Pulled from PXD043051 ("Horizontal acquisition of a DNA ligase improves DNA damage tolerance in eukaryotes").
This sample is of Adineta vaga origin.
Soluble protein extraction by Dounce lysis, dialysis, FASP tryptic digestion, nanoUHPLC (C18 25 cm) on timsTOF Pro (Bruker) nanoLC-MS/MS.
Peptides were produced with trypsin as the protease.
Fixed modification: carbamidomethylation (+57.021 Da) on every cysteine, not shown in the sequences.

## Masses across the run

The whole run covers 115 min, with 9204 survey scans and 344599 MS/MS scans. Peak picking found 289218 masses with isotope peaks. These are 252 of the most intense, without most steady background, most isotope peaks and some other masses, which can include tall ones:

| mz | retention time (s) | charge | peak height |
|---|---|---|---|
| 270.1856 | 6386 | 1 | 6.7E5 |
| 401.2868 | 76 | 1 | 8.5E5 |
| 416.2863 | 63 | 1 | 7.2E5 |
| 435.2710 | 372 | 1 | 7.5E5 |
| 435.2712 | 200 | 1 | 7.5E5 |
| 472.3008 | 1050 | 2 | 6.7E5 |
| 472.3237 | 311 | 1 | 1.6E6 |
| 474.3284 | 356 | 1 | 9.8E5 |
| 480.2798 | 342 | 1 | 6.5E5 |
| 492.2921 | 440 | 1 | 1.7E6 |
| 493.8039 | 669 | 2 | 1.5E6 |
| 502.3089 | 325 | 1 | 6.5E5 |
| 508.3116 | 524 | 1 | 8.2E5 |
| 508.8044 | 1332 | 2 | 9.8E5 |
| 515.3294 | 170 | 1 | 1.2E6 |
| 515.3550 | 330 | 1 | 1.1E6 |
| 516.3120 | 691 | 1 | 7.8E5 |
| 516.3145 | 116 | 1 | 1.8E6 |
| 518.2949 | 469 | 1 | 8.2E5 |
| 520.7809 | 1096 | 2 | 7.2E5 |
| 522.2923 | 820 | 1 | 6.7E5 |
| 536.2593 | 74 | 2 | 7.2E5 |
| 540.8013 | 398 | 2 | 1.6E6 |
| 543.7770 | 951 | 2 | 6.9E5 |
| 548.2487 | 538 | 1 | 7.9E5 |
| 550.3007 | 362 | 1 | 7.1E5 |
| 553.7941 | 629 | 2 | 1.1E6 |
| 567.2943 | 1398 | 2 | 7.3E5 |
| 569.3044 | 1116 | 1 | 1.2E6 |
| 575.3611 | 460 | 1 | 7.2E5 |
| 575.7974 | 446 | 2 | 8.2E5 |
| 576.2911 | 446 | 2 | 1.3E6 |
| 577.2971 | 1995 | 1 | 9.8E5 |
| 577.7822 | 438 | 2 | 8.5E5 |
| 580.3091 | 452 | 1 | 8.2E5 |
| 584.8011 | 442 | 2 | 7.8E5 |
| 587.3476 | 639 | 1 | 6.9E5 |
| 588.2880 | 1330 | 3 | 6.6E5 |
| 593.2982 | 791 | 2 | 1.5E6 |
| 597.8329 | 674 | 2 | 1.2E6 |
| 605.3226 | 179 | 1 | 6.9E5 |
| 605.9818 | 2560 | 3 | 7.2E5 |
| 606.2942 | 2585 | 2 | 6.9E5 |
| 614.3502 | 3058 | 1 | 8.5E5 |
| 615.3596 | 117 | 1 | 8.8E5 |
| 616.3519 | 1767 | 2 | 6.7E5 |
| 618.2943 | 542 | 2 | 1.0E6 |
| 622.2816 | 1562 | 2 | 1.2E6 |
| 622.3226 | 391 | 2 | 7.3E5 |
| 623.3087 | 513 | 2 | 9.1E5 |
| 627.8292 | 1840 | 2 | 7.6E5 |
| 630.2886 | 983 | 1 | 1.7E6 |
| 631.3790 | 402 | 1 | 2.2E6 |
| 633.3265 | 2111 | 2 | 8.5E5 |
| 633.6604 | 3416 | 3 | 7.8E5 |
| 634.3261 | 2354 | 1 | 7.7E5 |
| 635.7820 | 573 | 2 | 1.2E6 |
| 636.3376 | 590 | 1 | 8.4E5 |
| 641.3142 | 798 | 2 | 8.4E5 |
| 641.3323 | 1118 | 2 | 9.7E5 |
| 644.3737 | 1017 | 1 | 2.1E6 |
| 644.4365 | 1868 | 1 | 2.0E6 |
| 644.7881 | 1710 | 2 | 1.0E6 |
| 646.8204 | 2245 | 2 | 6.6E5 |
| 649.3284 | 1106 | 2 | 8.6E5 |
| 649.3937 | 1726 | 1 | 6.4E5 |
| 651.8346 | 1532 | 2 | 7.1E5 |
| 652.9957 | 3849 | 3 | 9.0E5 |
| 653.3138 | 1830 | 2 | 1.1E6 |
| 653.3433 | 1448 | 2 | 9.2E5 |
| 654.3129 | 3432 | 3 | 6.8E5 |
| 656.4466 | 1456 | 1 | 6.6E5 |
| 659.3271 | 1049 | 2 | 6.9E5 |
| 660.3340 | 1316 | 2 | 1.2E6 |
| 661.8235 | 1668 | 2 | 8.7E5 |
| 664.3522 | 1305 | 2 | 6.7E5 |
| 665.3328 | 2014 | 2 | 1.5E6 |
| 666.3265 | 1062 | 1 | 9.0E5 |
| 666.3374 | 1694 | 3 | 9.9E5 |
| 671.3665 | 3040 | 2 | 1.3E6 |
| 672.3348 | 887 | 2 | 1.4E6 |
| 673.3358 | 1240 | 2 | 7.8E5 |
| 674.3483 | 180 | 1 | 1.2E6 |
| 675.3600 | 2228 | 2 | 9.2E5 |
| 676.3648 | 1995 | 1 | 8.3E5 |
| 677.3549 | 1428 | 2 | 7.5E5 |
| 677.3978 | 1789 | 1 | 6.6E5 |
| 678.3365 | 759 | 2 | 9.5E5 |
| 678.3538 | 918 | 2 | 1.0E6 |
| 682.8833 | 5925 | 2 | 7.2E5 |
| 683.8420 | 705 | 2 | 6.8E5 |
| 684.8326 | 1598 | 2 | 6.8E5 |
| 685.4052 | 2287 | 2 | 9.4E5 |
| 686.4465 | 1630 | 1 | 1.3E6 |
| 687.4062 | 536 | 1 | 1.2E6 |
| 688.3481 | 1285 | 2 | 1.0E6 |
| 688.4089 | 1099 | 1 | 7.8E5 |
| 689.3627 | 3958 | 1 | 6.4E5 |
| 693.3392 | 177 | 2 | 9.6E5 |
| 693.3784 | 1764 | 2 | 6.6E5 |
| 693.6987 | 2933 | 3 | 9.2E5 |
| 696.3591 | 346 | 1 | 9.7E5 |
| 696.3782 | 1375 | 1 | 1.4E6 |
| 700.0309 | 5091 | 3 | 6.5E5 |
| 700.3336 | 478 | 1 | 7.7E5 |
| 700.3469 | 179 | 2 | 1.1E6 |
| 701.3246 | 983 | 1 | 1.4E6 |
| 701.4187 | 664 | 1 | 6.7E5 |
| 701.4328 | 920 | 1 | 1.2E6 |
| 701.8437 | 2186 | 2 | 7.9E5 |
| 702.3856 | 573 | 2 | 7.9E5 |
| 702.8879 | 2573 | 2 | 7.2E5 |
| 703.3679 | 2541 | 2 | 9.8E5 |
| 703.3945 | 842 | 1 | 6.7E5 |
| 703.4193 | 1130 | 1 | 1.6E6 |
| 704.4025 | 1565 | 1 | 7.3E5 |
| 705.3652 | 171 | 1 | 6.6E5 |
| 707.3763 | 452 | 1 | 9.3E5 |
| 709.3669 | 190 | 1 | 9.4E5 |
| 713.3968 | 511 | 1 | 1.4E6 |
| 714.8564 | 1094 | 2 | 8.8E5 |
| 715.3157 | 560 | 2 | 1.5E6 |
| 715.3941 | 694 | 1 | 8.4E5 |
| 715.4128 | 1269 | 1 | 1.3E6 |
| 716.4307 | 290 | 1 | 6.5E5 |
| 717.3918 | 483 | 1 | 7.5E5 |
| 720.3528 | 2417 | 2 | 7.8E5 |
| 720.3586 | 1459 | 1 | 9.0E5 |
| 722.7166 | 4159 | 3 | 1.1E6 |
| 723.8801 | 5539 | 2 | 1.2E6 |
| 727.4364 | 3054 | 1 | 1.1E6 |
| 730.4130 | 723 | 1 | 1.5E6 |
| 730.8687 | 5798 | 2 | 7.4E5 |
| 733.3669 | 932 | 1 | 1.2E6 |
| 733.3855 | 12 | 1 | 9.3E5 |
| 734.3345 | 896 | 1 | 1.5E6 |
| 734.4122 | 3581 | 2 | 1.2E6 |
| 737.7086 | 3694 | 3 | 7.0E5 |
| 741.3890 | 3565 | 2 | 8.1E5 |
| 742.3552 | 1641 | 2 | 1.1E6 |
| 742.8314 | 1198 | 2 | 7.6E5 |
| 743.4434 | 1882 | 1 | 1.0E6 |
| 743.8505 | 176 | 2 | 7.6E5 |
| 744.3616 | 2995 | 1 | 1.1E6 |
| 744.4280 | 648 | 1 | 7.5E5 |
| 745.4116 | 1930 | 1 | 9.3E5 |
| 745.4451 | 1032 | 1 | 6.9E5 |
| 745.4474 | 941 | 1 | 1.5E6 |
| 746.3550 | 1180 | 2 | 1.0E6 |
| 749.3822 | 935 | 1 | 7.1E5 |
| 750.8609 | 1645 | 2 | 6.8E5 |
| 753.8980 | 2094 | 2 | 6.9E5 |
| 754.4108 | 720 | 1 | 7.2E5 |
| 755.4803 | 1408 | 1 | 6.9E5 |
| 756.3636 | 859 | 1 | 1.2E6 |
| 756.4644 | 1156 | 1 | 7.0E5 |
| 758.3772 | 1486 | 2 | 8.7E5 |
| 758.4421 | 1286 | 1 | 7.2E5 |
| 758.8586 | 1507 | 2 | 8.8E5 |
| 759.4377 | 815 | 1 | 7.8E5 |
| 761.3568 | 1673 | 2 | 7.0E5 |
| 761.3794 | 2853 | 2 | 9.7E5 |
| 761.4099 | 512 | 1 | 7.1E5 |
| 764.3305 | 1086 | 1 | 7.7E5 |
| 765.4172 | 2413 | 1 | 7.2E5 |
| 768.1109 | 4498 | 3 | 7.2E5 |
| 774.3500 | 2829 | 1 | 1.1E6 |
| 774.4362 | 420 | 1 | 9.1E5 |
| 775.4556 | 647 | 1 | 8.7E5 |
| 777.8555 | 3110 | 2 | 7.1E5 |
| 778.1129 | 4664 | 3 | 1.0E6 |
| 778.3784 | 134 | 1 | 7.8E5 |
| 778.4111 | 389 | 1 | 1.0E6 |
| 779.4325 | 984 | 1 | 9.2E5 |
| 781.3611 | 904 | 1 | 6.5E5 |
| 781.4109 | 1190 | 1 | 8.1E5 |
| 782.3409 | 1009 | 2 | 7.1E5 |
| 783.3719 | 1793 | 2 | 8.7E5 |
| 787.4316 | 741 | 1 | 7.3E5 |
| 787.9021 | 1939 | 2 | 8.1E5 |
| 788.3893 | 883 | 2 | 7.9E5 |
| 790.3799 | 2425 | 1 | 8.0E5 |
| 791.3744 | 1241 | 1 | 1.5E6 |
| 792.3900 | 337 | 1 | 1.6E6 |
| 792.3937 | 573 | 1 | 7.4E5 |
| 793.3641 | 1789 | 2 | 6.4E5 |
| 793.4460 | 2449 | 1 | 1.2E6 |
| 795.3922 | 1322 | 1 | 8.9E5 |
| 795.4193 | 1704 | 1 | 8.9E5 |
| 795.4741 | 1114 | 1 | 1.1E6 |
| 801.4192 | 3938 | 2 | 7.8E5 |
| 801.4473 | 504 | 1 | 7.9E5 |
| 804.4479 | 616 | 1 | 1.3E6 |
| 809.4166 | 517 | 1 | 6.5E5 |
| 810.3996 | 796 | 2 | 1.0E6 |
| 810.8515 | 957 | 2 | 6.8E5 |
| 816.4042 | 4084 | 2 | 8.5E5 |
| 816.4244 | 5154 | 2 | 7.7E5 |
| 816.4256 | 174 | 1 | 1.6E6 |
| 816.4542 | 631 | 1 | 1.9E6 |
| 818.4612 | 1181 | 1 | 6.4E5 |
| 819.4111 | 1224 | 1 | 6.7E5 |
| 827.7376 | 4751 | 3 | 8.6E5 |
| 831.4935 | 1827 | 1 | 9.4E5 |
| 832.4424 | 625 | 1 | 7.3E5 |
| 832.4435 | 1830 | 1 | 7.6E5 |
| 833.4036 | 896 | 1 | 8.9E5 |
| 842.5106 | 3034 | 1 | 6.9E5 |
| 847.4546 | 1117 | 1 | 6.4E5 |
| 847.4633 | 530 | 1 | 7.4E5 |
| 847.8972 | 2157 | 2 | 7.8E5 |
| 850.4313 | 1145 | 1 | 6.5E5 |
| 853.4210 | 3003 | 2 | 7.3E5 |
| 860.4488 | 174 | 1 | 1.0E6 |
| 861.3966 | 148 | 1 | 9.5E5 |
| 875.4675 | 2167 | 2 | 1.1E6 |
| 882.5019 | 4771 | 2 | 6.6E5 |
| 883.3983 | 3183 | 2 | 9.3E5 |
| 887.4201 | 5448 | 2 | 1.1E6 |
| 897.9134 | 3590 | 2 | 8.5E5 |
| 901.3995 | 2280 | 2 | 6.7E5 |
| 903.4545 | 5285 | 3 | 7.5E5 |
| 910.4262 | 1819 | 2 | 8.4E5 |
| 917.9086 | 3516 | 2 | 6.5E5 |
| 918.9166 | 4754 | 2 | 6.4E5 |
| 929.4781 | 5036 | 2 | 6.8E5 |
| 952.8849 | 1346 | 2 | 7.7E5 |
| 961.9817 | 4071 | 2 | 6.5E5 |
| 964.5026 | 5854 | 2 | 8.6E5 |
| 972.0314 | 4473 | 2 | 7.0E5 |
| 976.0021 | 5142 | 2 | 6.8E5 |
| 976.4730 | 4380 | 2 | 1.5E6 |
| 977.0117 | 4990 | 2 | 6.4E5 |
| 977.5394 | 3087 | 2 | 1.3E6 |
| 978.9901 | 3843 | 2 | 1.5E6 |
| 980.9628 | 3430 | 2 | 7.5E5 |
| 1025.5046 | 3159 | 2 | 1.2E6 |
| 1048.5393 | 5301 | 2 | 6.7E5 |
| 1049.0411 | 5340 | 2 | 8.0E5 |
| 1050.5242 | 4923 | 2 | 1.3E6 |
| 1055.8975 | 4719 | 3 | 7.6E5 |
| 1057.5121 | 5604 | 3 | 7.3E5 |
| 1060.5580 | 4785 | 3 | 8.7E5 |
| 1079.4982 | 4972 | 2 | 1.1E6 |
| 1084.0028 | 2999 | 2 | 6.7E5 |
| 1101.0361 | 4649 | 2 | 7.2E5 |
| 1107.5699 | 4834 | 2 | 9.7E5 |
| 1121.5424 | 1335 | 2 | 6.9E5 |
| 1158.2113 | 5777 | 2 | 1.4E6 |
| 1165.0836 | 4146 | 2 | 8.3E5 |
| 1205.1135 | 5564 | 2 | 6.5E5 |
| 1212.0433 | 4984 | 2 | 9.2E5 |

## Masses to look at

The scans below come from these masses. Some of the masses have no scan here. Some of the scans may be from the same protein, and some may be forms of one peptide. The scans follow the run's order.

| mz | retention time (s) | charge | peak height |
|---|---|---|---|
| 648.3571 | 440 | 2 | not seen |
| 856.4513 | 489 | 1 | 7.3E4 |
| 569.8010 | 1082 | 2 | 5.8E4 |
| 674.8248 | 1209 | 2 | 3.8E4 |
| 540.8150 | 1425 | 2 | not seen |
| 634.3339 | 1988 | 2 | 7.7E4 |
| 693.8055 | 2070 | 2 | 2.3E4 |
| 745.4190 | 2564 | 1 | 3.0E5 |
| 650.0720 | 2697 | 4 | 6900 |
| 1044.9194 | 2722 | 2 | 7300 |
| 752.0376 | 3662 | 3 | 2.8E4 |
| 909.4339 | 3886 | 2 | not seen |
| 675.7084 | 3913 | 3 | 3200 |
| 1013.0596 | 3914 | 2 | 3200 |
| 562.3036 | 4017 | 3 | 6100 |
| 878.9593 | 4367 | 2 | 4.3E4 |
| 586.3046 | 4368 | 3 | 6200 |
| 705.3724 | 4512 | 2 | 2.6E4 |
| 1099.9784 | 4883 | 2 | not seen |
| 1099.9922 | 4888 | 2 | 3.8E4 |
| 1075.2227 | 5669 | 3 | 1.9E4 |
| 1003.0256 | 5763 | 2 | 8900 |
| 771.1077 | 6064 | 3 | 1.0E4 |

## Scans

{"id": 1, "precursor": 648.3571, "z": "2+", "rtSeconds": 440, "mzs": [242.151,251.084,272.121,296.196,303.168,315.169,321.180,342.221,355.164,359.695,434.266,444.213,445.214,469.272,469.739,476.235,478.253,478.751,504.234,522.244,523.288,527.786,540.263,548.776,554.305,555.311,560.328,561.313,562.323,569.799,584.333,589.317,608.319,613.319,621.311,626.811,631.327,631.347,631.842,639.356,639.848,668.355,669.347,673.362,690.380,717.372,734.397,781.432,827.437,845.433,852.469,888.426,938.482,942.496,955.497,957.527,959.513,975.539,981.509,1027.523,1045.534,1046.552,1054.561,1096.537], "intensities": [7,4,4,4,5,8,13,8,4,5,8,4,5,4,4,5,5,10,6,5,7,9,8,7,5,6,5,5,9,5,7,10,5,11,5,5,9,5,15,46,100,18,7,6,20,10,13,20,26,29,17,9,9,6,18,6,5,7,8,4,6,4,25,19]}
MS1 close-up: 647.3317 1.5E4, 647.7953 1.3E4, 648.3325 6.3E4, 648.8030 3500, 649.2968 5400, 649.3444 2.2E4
Peptide: QLVQHQQLSSK, 99%
Interpreted peaks: p-NH3^2 639.848 | p-H2O^2 639.356 | b7-NH3 845.433 | y7 827.437 | y9 1054.561 | y6 690.380 | y8 955.497 | b6 734.397 | y3 321.180 | b5-NH3 589.317 | b6-NH3 717.372 | y9^2 527.786 | y8-NH3 938.482 | y5 562.323 | y4 434.266 | b2 242.151 | b8 975.539 | y10^2 584.333 | b8-H2O 957.527 | b9-NH3 1045.534 | y6-NH3 673.362 | y8^2 478.253 | QHQQ internal 522.244 | y3-H2O 303.168 | y8-NH3^2 469.739 | b4 469.272
Looks chimeric with: AKDEALNHEIR/2 at m/z 648.34, with b3 315.169 | b4 444.213 | y4 554.305 | y6 781.432 | y7 852.469 | y8 981.509 | y9 1096.537

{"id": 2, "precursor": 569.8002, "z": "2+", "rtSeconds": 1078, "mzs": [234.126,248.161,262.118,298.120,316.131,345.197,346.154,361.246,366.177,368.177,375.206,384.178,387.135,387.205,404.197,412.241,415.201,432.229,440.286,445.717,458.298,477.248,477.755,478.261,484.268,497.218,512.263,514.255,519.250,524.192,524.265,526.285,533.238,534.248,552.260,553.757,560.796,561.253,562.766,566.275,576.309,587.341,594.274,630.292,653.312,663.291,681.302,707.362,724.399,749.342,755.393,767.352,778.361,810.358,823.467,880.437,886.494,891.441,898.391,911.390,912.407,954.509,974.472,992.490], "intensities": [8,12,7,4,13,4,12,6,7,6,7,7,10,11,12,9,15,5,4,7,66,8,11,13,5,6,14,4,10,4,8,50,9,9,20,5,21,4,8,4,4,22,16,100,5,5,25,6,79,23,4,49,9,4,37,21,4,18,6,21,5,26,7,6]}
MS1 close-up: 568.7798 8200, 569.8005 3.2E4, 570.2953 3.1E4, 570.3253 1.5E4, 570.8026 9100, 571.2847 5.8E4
Peptide: SPMVHEPLTK, 99%
Interpreted peaks: y6 724.399 | y4 458.298 | y9^2 526.285 | y7 823.467 | y8 954.509 | b6 681.302 | y5 587.341 | p-H2O^2 560.796 | b5 552.260 | b8 891.441 | PMVHE internal 594.274 | b4 415.201 | b3 316.131 | y8^2 isotope 478.261 | y2 248.161 | y8^2 477.755 | a4 387.205 | b7 778.361 | b5-H2O 534.248 | y7^2 412.241 | HEPL internal 477.248 | a5 524.265 | VHE internal 366.177 | b9-H2O 974.472 | MVH internal 368.177 | b9 992.490 | y3 361.246 | MVHE internal 497.218 | b6-H2O 663.291 | a6 653.312 | y4-H2O 440.286 | b3-H2O 298.120

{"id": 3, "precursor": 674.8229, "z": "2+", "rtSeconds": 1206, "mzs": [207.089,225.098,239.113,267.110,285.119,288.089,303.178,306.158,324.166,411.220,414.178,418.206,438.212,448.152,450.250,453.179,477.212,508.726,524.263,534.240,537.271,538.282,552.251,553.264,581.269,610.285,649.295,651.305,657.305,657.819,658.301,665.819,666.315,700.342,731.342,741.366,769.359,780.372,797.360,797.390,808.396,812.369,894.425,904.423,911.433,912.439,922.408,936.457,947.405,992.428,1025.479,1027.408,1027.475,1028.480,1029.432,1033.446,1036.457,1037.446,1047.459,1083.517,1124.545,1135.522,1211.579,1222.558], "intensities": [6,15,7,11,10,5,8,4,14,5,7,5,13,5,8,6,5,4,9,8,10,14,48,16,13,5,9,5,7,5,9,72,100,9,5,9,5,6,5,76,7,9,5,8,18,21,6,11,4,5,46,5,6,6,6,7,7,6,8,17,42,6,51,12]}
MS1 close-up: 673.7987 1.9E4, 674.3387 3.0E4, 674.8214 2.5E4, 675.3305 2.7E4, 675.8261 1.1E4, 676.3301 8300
Peptide: HSVNNPYSQFR, 99%
Interpreted peaks: p-NH3^2 666.315 | y6 797.390 | p-H2O^2 665.819 | y10 1211.579 | b5 552.251 | y8 1025.479 | y9 1124.545 | y7 isotope 912.439 | y7 911.433 | b2 225.098 | b3 324.166 | b4 438.212 | y4 537.271 | y5 700.342 | b7 812.369 | b6 649.295 | b5-H2O 534.240 | y3 450.250 | b2-H2O 207.089 | y6-NH3 780.372 | b3-H2O 306.158

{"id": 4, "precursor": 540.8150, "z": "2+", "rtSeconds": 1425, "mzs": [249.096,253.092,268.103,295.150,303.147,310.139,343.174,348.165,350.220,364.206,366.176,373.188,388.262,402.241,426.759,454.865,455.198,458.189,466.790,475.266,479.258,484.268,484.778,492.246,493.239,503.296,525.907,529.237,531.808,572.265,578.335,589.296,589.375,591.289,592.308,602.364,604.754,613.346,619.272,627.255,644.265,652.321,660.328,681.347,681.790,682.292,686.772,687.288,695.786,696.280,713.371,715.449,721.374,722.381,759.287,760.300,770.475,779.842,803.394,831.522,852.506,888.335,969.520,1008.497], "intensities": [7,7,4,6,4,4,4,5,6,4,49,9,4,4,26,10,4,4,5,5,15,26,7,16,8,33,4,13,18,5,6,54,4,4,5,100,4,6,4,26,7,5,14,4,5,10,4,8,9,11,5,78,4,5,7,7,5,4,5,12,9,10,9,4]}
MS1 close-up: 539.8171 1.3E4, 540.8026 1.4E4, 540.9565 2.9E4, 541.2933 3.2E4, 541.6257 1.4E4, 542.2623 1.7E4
Peptide: IDHIVINTR, 99%
Interpreted peaks: y5 602.364 | y6 715.449 | b3 366.176 | y4 503.296 | y7^2 426.759 | y8^2 484.268 | p-H2O^2 531.808 | b4 479.258 | y7 852.506 | y3-NH3 373.188 | DH internal 253.092 | HIV internal 350.220 | b5 578.335 | b3-H2O 348.165 | y8-H2O^2 475.266

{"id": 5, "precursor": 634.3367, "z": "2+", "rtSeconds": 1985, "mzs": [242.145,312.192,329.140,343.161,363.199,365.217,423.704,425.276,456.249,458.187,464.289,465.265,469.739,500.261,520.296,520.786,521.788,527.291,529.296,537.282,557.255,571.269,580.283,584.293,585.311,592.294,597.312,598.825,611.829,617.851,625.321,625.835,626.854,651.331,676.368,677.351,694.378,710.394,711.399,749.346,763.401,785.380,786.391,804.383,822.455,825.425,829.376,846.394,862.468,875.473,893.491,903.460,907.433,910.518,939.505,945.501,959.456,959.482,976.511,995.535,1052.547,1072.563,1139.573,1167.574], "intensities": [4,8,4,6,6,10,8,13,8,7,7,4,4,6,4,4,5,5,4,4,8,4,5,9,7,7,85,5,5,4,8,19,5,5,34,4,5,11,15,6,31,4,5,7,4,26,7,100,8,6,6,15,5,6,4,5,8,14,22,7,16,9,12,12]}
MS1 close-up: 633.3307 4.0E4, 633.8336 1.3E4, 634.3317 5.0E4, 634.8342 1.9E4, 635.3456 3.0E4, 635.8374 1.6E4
Peptide: KYNVSPDVFAK, 99%
Interpreted peaks: y6 676.368 | y7 763.401 | y9 976.511 | b8 903.460 | y9-NH3 959.482 | y10 1139.573 | y3 365.217 | y8 862.468 | b7 804.383 | y4 464.289

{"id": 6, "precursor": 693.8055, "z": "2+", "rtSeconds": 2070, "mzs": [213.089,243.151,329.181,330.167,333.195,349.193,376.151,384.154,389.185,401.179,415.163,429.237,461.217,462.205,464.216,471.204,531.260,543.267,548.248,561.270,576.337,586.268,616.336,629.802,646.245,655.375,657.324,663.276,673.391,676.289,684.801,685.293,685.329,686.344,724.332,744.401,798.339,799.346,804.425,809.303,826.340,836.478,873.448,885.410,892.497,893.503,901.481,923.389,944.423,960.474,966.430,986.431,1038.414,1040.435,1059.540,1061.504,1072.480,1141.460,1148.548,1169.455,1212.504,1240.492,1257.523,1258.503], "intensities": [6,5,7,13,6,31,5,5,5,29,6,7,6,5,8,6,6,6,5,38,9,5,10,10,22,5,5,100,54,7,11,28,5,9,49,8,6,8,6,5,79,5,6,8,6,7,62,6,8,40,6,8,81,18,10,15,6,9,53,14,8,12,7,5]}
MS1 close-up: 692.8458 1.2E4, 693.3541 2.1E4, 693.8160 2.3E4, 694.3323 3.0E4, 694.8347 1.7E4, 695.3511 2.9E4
Peptide: REDFDYPDMAK, 99%
Interpreted peaks: b5 663.276 | b8 1038.414 | b6 826.340 | y6 724.332 | y5 561.270 | y3 349.193 | b3 401.179 | p-NH3^2 685.293 | b5-NH3 646.245 | b9 1169.455 | b10 1240.492 | p-H2O^2 684.801 | a9 1141.460 | y8 986.431 | y10-H2O 1212.504 | y4 464.216 | b7 923.389 | PDMA internal 415.163 | a6 798.339 | y5-H2O 543.267 | PD internal 213.089 | b6-NH3 809.303 | b3-NH3 384.154 | b4 548.248 | DYP internal 376.151 | b7^2 462.205

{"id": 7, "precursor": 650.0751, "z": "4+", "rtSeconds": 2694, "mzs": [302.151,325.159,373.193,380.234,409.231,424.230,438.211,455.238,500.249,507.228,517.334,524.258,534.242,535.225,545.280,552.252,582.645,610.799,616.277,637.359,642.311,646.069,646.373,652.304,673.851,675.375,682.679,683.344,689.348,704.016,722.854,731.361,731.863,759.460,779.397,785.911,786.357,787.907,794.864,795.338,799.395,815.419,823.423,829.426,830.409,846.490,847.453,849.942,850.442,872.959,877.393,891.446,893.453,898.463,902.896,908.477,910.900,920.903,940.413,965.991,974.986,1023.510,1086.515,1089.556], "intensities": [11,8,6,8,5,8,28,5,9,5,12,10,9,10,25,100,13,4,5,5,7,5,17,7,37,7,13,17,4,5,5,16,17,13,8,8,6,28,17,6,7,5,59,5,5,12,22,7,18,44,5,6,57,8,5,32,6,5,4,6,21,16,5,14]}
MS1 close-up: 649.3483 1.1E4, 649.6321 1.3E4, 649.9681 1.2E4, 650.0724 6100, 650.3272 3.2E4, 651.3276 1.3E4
Peptide: HSVNNPYSQFRDEYTLEEIKK, 90%
Interpreted peaks: b5 552.252 | y14^2 893.453 | b4 438.211 | y15^2 974.986 | y5 646.373 | y16^2 1023.510 | y6 759.460 | y16^3 682.679 | y4 517.334 | a5 524.258 | b5-NH3 535.225 | b5-H2O 534.242 | y6^2 380.234 | b6^2 325.159 | y12^2 785.911 | y13^2 849.942 | b15-H2O^2 910.900 | b7-NH3 795.338 | y15-H2O^2 965.991

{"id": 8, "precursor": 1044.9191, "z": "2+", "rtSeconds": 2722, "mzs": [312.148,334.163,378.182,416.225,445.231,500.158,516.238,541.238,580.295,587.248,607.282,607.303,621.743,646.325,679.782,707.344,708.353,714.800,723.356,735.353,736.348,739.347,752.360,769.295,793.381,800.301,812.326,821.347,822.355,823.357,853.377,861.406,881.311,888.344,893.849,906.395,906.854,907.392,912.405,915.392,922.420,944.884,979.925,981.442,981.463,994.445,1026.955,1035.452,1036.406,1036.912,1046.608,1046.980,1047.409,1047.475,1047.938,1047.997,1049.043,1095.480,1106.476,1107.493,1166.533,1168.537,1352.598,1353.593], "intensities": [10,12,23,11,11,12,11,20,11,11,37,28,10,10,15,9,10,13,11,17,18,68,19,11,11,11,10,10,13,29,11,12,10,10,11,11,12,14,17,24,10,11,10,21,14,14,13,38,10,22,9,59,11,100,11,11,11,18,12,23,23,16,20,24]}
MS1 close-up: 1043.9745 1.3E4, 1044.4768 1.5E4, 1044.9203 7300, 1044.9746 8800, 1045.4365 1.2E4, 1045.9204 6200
Peptide: no reliable match

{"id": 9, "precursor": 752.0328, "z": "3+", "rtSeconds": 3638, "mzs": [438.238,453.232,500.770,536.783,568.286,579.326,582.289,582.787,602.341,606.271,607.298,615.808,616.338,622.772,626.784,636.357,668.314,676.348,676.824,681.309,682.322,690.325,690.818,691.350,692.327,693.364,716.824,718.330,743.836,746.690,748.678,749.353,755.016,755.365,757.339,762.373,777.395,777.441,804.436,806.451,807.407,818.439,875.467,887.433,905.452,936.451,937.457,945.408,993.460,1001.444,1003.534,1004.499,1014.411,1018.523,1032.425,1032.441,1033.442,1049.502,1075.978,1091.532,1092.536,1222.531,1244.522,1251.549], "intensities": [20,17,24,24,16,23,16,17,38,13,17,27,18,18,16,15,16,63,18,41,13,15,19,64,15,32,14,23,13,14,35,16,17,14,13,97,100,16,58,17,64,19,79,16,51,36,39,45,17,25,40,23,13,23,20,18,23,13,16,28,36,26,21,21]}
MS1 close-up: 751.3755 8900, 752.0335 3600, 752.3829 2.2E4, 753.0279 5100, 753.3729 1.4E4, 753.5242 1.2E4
Peptide: unknown

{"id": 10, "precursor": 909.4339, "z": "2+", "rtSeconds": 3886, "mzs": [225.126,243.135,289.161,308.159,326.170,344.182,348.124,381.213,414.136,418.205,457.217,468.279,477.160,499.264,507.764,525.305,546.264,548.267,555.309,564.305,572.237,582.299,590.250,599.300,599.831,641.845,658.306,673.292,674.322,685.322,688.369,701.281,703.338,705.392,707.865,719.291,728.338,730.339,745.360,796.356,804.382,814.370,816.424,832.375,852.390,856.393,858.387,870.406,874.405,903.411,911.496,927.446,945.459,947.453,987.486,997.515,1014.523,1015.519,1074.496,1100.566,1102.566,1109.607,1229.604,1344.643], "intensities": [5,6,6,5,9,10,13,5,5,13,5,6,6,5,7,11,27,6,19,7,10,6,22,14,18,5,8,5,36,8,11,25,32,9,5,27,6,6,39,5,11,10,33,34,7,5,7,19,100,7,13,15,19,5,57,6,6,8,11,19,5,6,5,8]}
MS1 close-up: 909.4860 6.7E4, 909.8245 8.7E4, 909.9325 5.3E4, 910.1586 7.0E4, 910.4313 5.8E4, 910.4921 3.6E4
Peptide: unknown

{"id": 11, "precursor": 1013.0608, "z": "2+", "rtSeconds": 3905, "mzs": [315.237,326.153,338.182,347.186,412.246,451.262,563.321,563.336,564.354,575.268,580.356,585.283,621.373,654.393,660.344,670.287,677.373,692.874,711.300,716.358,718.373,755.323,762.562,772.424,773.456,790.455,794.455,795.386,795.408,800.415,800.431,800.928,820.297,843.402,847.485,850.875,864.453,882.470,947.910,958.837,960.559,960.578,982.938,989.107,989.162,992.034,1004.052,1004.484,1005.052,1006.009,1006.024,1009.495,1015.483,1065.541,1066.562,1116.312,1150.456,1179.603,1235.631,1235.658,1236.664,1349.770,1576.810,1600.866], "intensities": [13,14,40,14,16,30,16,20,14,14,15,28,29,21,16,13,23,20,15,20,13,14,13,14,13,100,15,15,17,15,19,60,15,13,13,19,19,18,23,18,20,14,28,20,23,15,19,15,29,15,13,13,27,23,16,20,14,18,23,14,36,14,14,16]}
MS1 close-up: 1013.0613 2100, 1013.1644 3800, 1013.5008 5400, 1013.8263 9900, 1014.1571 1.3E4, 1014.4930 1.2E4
Peptide: IALQHNLGLGGACVVAIYR, 99%
Interpreted peaks: b7 790.455 | y2 338.182 | y3 451.262 | y5 621.373 | y10 1065.541 | b6 677.373 | b5 563.336 | b9 960.559 | y16^2 864.453 | y15^2 800.431 | p-H2O^2 1004.052 | b6-NH3 660.344 | y12 1235.658 | b8 847.485

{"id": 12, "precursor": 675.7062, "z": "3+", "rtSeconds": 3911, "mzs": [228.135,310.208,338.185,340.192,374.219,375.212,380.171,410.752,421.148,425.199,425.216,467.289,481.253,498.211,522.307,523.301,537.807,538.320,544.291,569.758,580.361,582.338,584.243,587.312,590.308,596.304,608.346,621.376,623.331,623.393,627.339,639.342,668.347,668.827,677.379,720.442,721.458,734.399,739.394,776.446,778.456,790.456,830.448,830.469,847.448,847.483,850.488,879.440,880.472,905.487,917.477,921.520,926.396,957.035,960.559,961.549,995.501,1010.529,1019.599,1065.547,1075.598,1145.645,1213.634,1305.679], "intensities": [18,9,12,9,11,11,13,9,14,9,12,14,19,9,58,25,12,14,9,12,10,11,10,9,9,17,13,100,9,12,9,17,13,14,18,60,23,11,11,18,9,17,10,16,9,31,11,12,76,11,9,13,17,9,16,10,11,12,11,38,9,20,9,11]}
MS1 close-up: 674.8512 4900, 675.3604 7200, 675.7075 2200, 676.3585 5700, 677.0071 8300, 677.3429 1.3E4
The same neutral mass as scan 11, in a different charge state and at about the same time. Recurring here: scan 11's b6, b7, b8, b9, y2, y5 and y10.
Peptide: IALQHNLGLGGACVVAIYR, 99%
Interpreted peaks: y5 621.376 | y7 880.472 | y6 720.442 | y4 522.307 | y10 1065.547 | b8 847.483 | b12 1145.645 | b6 677.379 | NL internal 228.135 | b7 790.456 | b9 960.559 | QHN internal 380.171 | y2 338.185 | b11^2 537.807 | b13 1305.679 | b8-NH3 830.448 | b18-NH3^2 917.477

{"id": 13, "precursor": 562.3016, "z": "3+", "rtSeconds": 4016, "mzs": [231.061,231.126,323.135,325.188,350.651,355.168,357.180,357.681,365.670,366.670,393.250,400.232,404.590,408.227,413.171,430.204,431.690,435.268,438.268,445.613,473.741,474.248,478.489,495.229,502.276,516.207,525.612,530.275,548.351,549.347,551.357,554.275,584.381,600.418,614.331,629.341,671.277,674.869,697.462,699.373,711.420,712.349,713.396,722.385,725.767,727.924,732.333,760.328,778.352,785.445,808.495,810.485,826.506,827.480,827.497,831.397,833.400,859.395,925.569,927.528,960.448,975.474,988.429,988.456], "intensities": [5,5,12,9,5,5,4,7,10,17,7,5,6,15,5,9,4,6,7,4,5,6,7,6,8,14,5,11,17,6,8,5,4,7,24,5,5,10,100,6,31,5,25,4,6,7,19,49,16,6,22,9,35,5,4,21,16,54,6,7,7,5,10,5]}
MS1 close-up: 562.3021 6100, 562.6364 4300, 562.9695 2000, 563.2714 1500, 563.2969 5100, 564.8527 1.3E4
Peptide: not identified

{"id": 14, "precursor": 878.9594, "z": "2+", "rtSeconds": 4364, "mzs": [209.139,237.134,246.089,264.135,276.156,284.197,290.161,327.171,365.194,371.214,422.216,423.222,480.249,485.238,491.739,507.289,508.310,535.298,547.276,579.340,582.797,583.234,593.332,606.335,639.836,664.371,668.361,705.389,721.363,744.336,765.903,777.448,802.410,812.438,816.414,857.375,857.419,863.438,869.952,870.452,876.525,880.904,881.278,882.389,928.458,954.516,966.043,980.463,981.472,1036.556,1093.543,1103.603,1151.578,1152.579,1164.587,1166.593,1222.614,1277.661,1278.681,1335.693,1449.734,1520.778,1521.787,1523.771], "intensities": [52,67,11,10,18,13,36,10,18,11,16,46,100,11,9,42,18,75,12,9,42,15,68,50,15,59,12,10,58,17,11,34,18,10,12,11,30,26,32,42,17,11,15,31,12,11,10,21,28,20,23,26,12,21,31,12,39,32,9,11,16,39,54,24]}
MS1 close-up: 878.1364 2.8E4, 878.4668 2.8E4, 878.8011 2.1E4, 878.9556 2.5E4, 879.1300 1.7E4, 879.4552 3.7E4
Peptide: HVAGGLADCVLALGFEK, 99%
Interpreted peaks: y4 480.249 | b6 535.298 | y5 593.332 | b2 237.134 | y6 664.371 | b8 721.363 | y15 isotope 1521.787 | a2 209.139 | b7 606.335 | y3 423.222 | p-NH3^2 870.452 | b12^2 582.797 | y11 1222.614 | y15 1520.778 | b3-H2O 290.161 | y7 777.448 | p-H2O^2 869.952 | b13 1277.661 | b12 1164.587 | b11 1093.543 | b10 980.463 | y9 1036.556 | y2 276.156 | b4 365.194 | y8 876.525 | y14 1449.734 | b5 422.216 | VLA internal 284.197 | y10 1151.578 | b11^2 547.276 | y12^2 668.361 | y12 1335.693

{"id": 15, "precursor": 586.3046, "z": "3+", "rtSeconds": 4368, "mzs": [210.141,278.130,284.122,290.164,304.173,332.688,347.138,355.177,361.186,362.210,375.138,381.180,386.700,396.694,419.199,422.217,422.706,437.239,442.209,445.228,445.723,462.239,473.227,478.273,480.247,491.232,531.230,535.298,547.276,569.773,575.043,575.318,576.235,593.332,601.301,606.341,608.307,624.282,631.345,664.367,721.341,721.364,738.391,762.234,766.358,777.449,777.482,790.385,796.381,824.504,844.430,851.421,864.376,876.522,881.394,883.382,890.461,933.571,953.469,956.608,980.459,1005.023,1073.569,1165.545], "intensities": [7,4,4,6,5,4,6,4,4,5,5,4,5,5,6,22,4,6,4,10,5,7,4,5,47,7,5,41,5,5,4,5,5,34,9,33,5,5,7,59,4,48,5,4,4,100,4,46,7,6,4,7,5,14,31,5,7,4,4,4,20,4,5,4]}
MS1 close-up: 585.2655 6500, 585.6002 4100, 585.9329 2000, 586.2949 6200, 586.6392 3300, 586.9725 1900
Same neutral mass as scan 14, at another charge and at about the same time. Recurring here: scan 14's b8, b10, b11^2, y4, y5, y6, y7 and y8.
Peptide: HVAGGLADCVLALGFEK, 99%
Interpreted peaks: y7 777.449 | y6 664.367 | b8 721.364 | y4 480.247 | b6 535.298 | y5 593.332 | b7 606.341 | b9 881.394 | b5 422.217 | b10 980.459 | y8 876.522 | y4-H2O 462.239 | b3-H2O 290.164 | y5-H2O 575.318 | b11^2 547.276 | y6^2 332.688 | b8^2 361.186

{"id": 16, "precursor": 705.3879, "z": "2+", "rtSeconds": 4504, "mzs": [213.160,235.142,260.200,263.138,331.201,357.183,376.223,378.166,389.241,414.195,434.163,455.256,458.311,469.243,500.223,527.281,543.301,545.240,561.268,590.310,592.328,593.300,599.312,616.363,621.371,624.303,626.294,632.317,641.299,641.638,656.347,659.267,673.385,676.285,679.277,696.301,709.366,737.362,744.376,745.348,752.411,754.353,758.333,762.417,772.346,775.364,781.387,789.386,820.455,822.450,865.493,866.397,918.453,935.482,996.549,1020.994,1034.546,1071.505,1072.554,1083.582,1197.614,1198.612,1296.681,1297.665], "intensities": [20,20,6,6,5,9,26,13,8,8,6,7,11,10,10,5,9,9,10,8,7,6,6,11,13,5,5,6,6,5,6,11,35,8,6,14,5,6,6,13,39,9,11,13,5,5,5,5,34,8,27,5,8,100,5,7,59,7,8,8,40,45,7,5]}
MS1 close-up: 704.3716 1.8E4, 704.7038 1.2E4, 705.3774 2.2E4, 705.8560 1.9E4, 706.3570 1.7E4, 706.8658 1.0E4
Peptide: IVYVDFGNIEIK, 99%
Interpreted peaks: y8 935.482 | y9 1034.546 | y10 isotope 1198.612 | y10 1197.614 | y6 673.385 | y7 820.455 | b3 376.223 | VY-CO internal 235.142 | b2 213.160 | YVD internal 378.166 | y5 616.363 | b5 590.310 | y8-NH3 918.453 | y3 389.241 | y11 1296.681 | DFGN internal 434.163 | y2 260.200 | y10^2 599.312 | VY internal 263.138
Looks chimeric with: LADNMIMYGLIR/2 at m/z 705.37, with b4 414.195 | y4 458.311 | b5 545.240 | y5 621.371 | y6 752.411 | y7 865.493

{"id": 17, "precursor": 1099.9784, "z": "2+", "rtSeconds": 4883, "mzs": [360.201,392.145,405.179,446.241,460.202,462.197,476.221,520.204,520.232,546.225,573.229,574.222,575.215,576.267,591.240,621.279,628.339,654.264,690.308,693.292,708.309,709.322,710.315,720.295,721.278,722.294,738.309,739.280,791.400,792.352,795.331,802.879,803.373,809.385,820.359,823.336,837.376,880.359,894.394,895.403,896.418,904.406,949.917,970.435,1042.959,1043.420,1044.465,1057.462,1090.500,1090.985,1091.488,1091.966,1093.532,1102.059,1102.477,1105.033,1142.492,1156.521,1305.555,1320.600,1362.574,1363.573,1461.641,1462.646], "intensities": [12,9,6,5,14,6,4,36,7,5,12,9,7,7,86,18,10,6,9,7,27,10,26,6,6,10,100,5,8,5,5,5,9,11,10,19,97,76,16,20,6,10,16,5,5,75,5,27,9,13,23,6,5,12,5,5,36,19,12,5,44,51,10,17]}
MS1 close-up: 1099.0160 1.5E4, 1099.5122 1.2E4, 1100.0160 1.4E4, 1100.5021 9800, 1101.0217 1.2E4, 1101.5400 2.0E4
Peptide: DFEQAFVGYVYGDSTCGQR, 99%
Interpreted peaks: b6 738.309 | b7 837.376 | b5 591.240 | y8 880.359 | y9 1043.420 | y12 isotope 1363.573 | y12 1362.574 | y10 1142.492 | b4 520.204 | b9 1057.462 | y6 708.309 | a6 710.315 | y16-H2O^2 895.403 | b10 1156.521 | y7 823.336 | y5 621.279 | y13 isotope 1462.646 | b8 894.394 | y3 360.201 | b5-H2O 573.229 | y11 1305.555 | a7 809.385 | y13 1461.641 | b7-NH3 820.359 | y16^2 904.406 | b3 392.145 | y4 520.232 | FEQ internal 405.179 | b6-H2O 720.295 | b6-NH3 721.278 | QAFV internal 446.241

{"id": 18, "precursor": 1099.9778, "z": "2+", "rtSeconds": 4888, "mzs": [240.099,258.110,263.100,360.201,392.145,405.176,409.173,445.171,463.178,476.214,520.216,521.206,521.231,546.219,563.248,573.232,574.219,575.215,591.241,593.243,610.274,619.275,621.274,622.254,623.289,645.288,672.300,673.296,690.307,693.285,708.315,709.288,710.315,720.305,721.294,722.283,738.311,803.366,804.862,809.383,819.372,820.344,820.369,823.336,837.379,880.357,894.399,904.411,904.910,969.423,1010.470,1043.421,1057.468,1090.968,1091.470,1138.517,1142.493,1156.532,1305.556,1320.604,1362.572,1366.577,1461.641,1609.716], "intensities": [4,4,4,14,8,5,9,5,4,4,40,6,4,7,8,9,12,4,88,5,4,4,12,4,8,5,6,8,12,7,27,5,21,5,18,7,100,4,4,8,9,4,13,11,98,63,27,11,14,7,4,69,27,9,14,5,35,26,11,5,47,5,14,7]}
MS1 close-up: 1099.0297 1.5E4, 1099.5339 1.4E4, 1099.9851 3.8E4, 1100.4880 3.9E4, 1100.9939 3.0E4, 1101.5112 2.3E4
The same precursor as scan 17 and at about the same time. Recurring here: that scan's y7, y8, y9, y10, y11, y12, y13 and y16^2.
Peptide: DFEQAFVGYVYGDSTCGQR, 98%
Interpreted peaks: b6 738.311 | b7 837.379 | b5 591.241 | y9 1043.421 | y8 880.357 | y12 1362.572 | y10 1142.493 | y6 708.315 | b8 894.399 | b9 1057.468 | b10 1156.532 | a6 710.315 | p-NH3^2 1091.470 | y13 1461.641 | y3 360.201 | y16^2 isotope 904.910 | b5-NH3 574.219 | y6-H2O 690.307 | y5 621.274 | y7 823.336 | y16^2 904.411 | y11 1305.556 | b5-H2O 573.232 | b7-H2O 819.372 | p-H2O^2 1090.968 | a5 563.248 | b3 392.145 | a7 809.383 | FEQ internal 405.176 | b10-H2O 1138.517 | b6-H2O 720.305 | y14^2 804.862 | EQ-H2O internal 240.099 | b7-NH3 820.344 | FEQA internal 476.214 | EQ internal 258.110 | b2 263.100

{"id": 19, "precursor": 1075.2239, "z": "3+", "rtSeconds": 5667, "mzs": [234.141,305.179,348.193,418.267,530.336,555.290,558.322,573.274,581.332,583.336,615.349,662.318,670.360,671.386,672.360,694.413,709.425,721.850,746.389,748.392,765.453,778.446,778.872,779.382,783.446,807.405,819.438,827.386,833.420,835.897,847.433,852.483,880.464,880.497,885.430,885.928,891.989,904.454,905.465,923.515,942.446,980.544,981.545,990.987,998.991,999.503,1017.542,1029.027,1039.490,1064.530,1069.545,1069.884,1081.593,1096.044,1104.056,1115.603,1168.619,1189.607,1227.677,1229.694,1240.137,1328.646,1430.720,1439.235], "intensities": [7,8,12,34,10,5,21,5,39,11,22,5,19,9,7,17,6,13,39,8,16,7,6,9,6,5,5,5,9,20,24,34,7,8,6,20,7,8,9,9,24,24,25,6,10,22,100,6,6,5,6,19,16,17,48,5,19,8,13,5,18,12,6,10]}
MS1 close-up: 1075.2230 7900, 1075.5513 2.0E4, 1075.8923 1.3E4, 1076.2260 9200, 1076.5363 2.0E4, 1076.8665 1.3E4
Peptide: ALYPLGMTGLPIINVNNNCSTGASALYLASK, 99%
Interpreted peaks: b10 1017.542 | y21^2 1104.056 | y5 581.332 | b7 746.389 | y8 852.483 | y4 418.267 | y10 isotope 981.545 | y10 980.544 | y18^2 942.446 | b8 847.433 | b6 615.349 | b5 558.322 | y16^2 835.897 | p-NH3^3 isotope 1069.884 | y12 1168.619 | y6 694.413 | y7 765.453 | y11 1081.593 | b12 1227.677 | y14^2 721.850 | b3 348.193 | y13 1328.646 | a5 530.336 | y19^2 998.991 | b9 isotope 905.465 | y9 923.515 | b9 904.454 | y3 305.179 | y2 234.141 | y15^2 778.872 | p-NH3^3 1069.545 | y17^2 885.430 | y16-NH3^2 827.386 | a8 819.438

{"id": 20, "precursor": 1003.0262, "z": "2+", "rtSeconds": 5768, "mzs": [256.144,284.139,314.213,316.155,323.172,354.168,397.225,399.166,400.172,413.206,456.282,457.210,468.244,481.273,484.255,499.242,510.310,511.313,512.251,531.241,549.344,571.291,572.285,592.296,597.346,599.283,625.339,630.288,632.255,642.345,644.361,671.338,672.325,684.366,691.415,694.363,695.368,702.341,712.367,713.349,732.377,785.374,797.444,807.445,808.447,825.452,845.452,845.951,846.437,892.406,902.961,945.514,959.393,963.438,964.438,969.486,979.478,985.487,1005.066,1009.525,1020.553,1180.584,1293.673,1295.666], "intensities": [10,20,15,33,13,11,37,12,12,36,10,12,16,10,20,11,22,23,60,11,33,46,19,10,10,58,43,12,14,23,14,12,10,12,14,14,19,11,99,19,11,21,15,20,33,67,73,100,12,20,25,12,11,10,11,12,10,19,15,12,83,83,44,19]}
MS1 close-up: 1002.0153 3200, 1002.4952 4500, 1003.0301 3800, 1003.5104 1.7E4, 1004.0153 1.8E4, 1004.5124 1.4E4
Peptide: SIDPWLLCPTCLFLAAK, 99%
Interpreted peaks: y14^2 isotope 845.951 | b6 712.367 | y9 1020.553 | y10 1180.584 | y14^2 845.452 | b7 825.452 | IDPW internal 512.251 | b5 599.283 | a5 571.291 | y11 1293.673 | PWL internal 397.225 | b4 413.206 | y5 549.344 | b3 316.155 | y15^2 902.961 | PWLL internal 510.310 | b7-H2O 807.445 | PW internal 284.139 | y12-NH3^2 695.368 | b8 985.487 | b6-H2O 694.363 | DPW internal 399.166 | PTCLFL internal 732.377 | PW-CO internal 256.144

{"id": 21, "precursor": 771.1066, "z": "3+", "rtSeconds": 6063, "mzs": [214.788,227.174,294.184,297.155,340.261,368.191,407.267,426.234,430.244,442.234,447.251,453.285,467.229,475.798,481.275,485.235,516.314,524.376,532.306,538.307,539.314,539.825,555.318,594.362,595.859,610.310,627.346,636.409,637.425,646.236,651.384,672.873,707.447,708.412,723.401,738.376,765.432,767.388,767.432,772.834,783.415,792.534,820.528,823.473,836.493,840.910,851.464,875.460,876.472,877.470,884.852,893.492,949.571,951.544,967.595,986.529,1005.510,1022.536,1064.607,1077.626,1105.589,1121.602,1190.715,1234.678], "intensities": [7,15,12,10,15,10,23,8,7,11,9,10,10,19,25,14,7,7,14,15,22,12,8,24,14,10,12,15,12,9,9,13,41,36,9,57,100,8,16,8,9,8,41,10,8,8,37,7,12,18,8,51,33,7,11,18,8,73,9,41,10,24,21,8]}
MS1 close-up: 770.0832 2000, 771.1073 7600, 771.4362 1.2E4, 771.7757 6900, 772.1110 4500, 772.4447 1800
Peptide: no reliable match

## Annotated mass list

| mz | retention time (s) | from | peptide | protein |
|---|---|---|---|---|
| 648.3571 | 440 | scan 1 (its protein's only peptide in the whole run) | QLVQHQQLSSK | TBC1 domain family member 24 (A0A814N0L4) (rests on one peptide) |
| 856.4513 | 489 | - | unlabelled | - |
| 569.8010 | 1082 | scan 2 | SPMVHEPLTK | propanoyl-CoA C-acyltransferase (A0A815MUS4) |
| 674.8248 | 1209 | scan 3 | HSVNNPYSQFR | propanoyl-CoA C-acyltransferase (A0A815MUS4) |
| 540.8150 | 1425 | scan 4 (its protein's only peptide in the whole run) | IDHIVINTR | Glyoxalase-like domain-containing protein (A0A819LG07) (rests on one peptide) |
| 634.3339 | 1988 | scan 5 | KYNVSPDVFAK | a variant or close relative of propanoyl-CoA C-acyltransferase (A0A815MUS4) |
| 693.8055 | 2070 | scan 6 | REDFDYPDMAK | propanoyl-CoA C-acyltransferase (A0A815MUS4) |
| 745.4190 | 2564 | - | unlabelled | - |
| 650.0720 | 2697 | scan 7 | HSVNNPYSQFRDEYTLEEIKK | propanoyl-CoA C-acyltransferase (A0A815MUS4) |
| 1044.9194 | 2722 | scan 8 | unlabelled | - |
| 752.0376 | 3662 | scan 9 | unlabelled | - |
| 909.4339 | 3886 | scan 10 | unlabelled | - |
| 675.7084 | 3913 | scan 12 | IALQHNLGLGGACVVAIYR | propanoyl-CoA C-acyltransferase (A0A815MUS4) |
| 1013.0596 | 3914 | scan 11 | IALQHNLGLGGACVVAIYR | propanoyl-CoA C-acyltransferase (A0A815MUS4) |
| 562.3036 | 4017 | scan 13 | unlabelled | - |
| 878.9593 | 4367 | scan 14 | HVAGGLADCVLALGFEK | a variant or close relative of propanoyl-CoA C-acyltransferase (A0A815MUS4) |
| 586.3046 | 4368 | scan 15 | HVAGGLADCVLALGFEK | a variant or close relative of propanoyl-CoA C-acyltransferase (A0A815MUS4) |
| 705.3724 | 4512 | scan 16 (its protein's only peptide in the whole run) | IVYVDFGNIEIK | Tudor domain-containing protein (A0A815ZAF9) (rests on one peptide) |
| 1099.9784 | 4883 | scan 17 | DFEQAFVGYVYGDSTCGQR | propanoyl-CoA C-acyltransferase (A0A815MUS4) |
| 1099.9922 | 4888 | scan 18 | DFEQAFVGYVYGDSTCGQR | propanoyl-CoA C-acyltransferase (A0A815MUS4) |
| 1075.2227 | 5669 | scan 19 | ALYPLGMTGLPIINVNNNCSTGASALYLASK | a variant or close relative of propanoyl-CoA C-acyltransferase (A0A815MUS4) |
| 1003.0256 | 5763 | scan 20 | SIDPWLLCPTCLFLAAK | Cyclin-like domain-containing protein (A0A815AR56) |
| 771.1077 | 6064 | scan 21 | unlabelled | - |

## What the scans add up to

- Scans 2, 3, 5, 6, 7, 11, 12, 14, 15, 17, 18 and 19: 9 peptides of propanoyl-CoA C-acyltransferase (XAT740_LOCUS35611, A0A815MUS4, Adineta ricciae) or of its close relatives.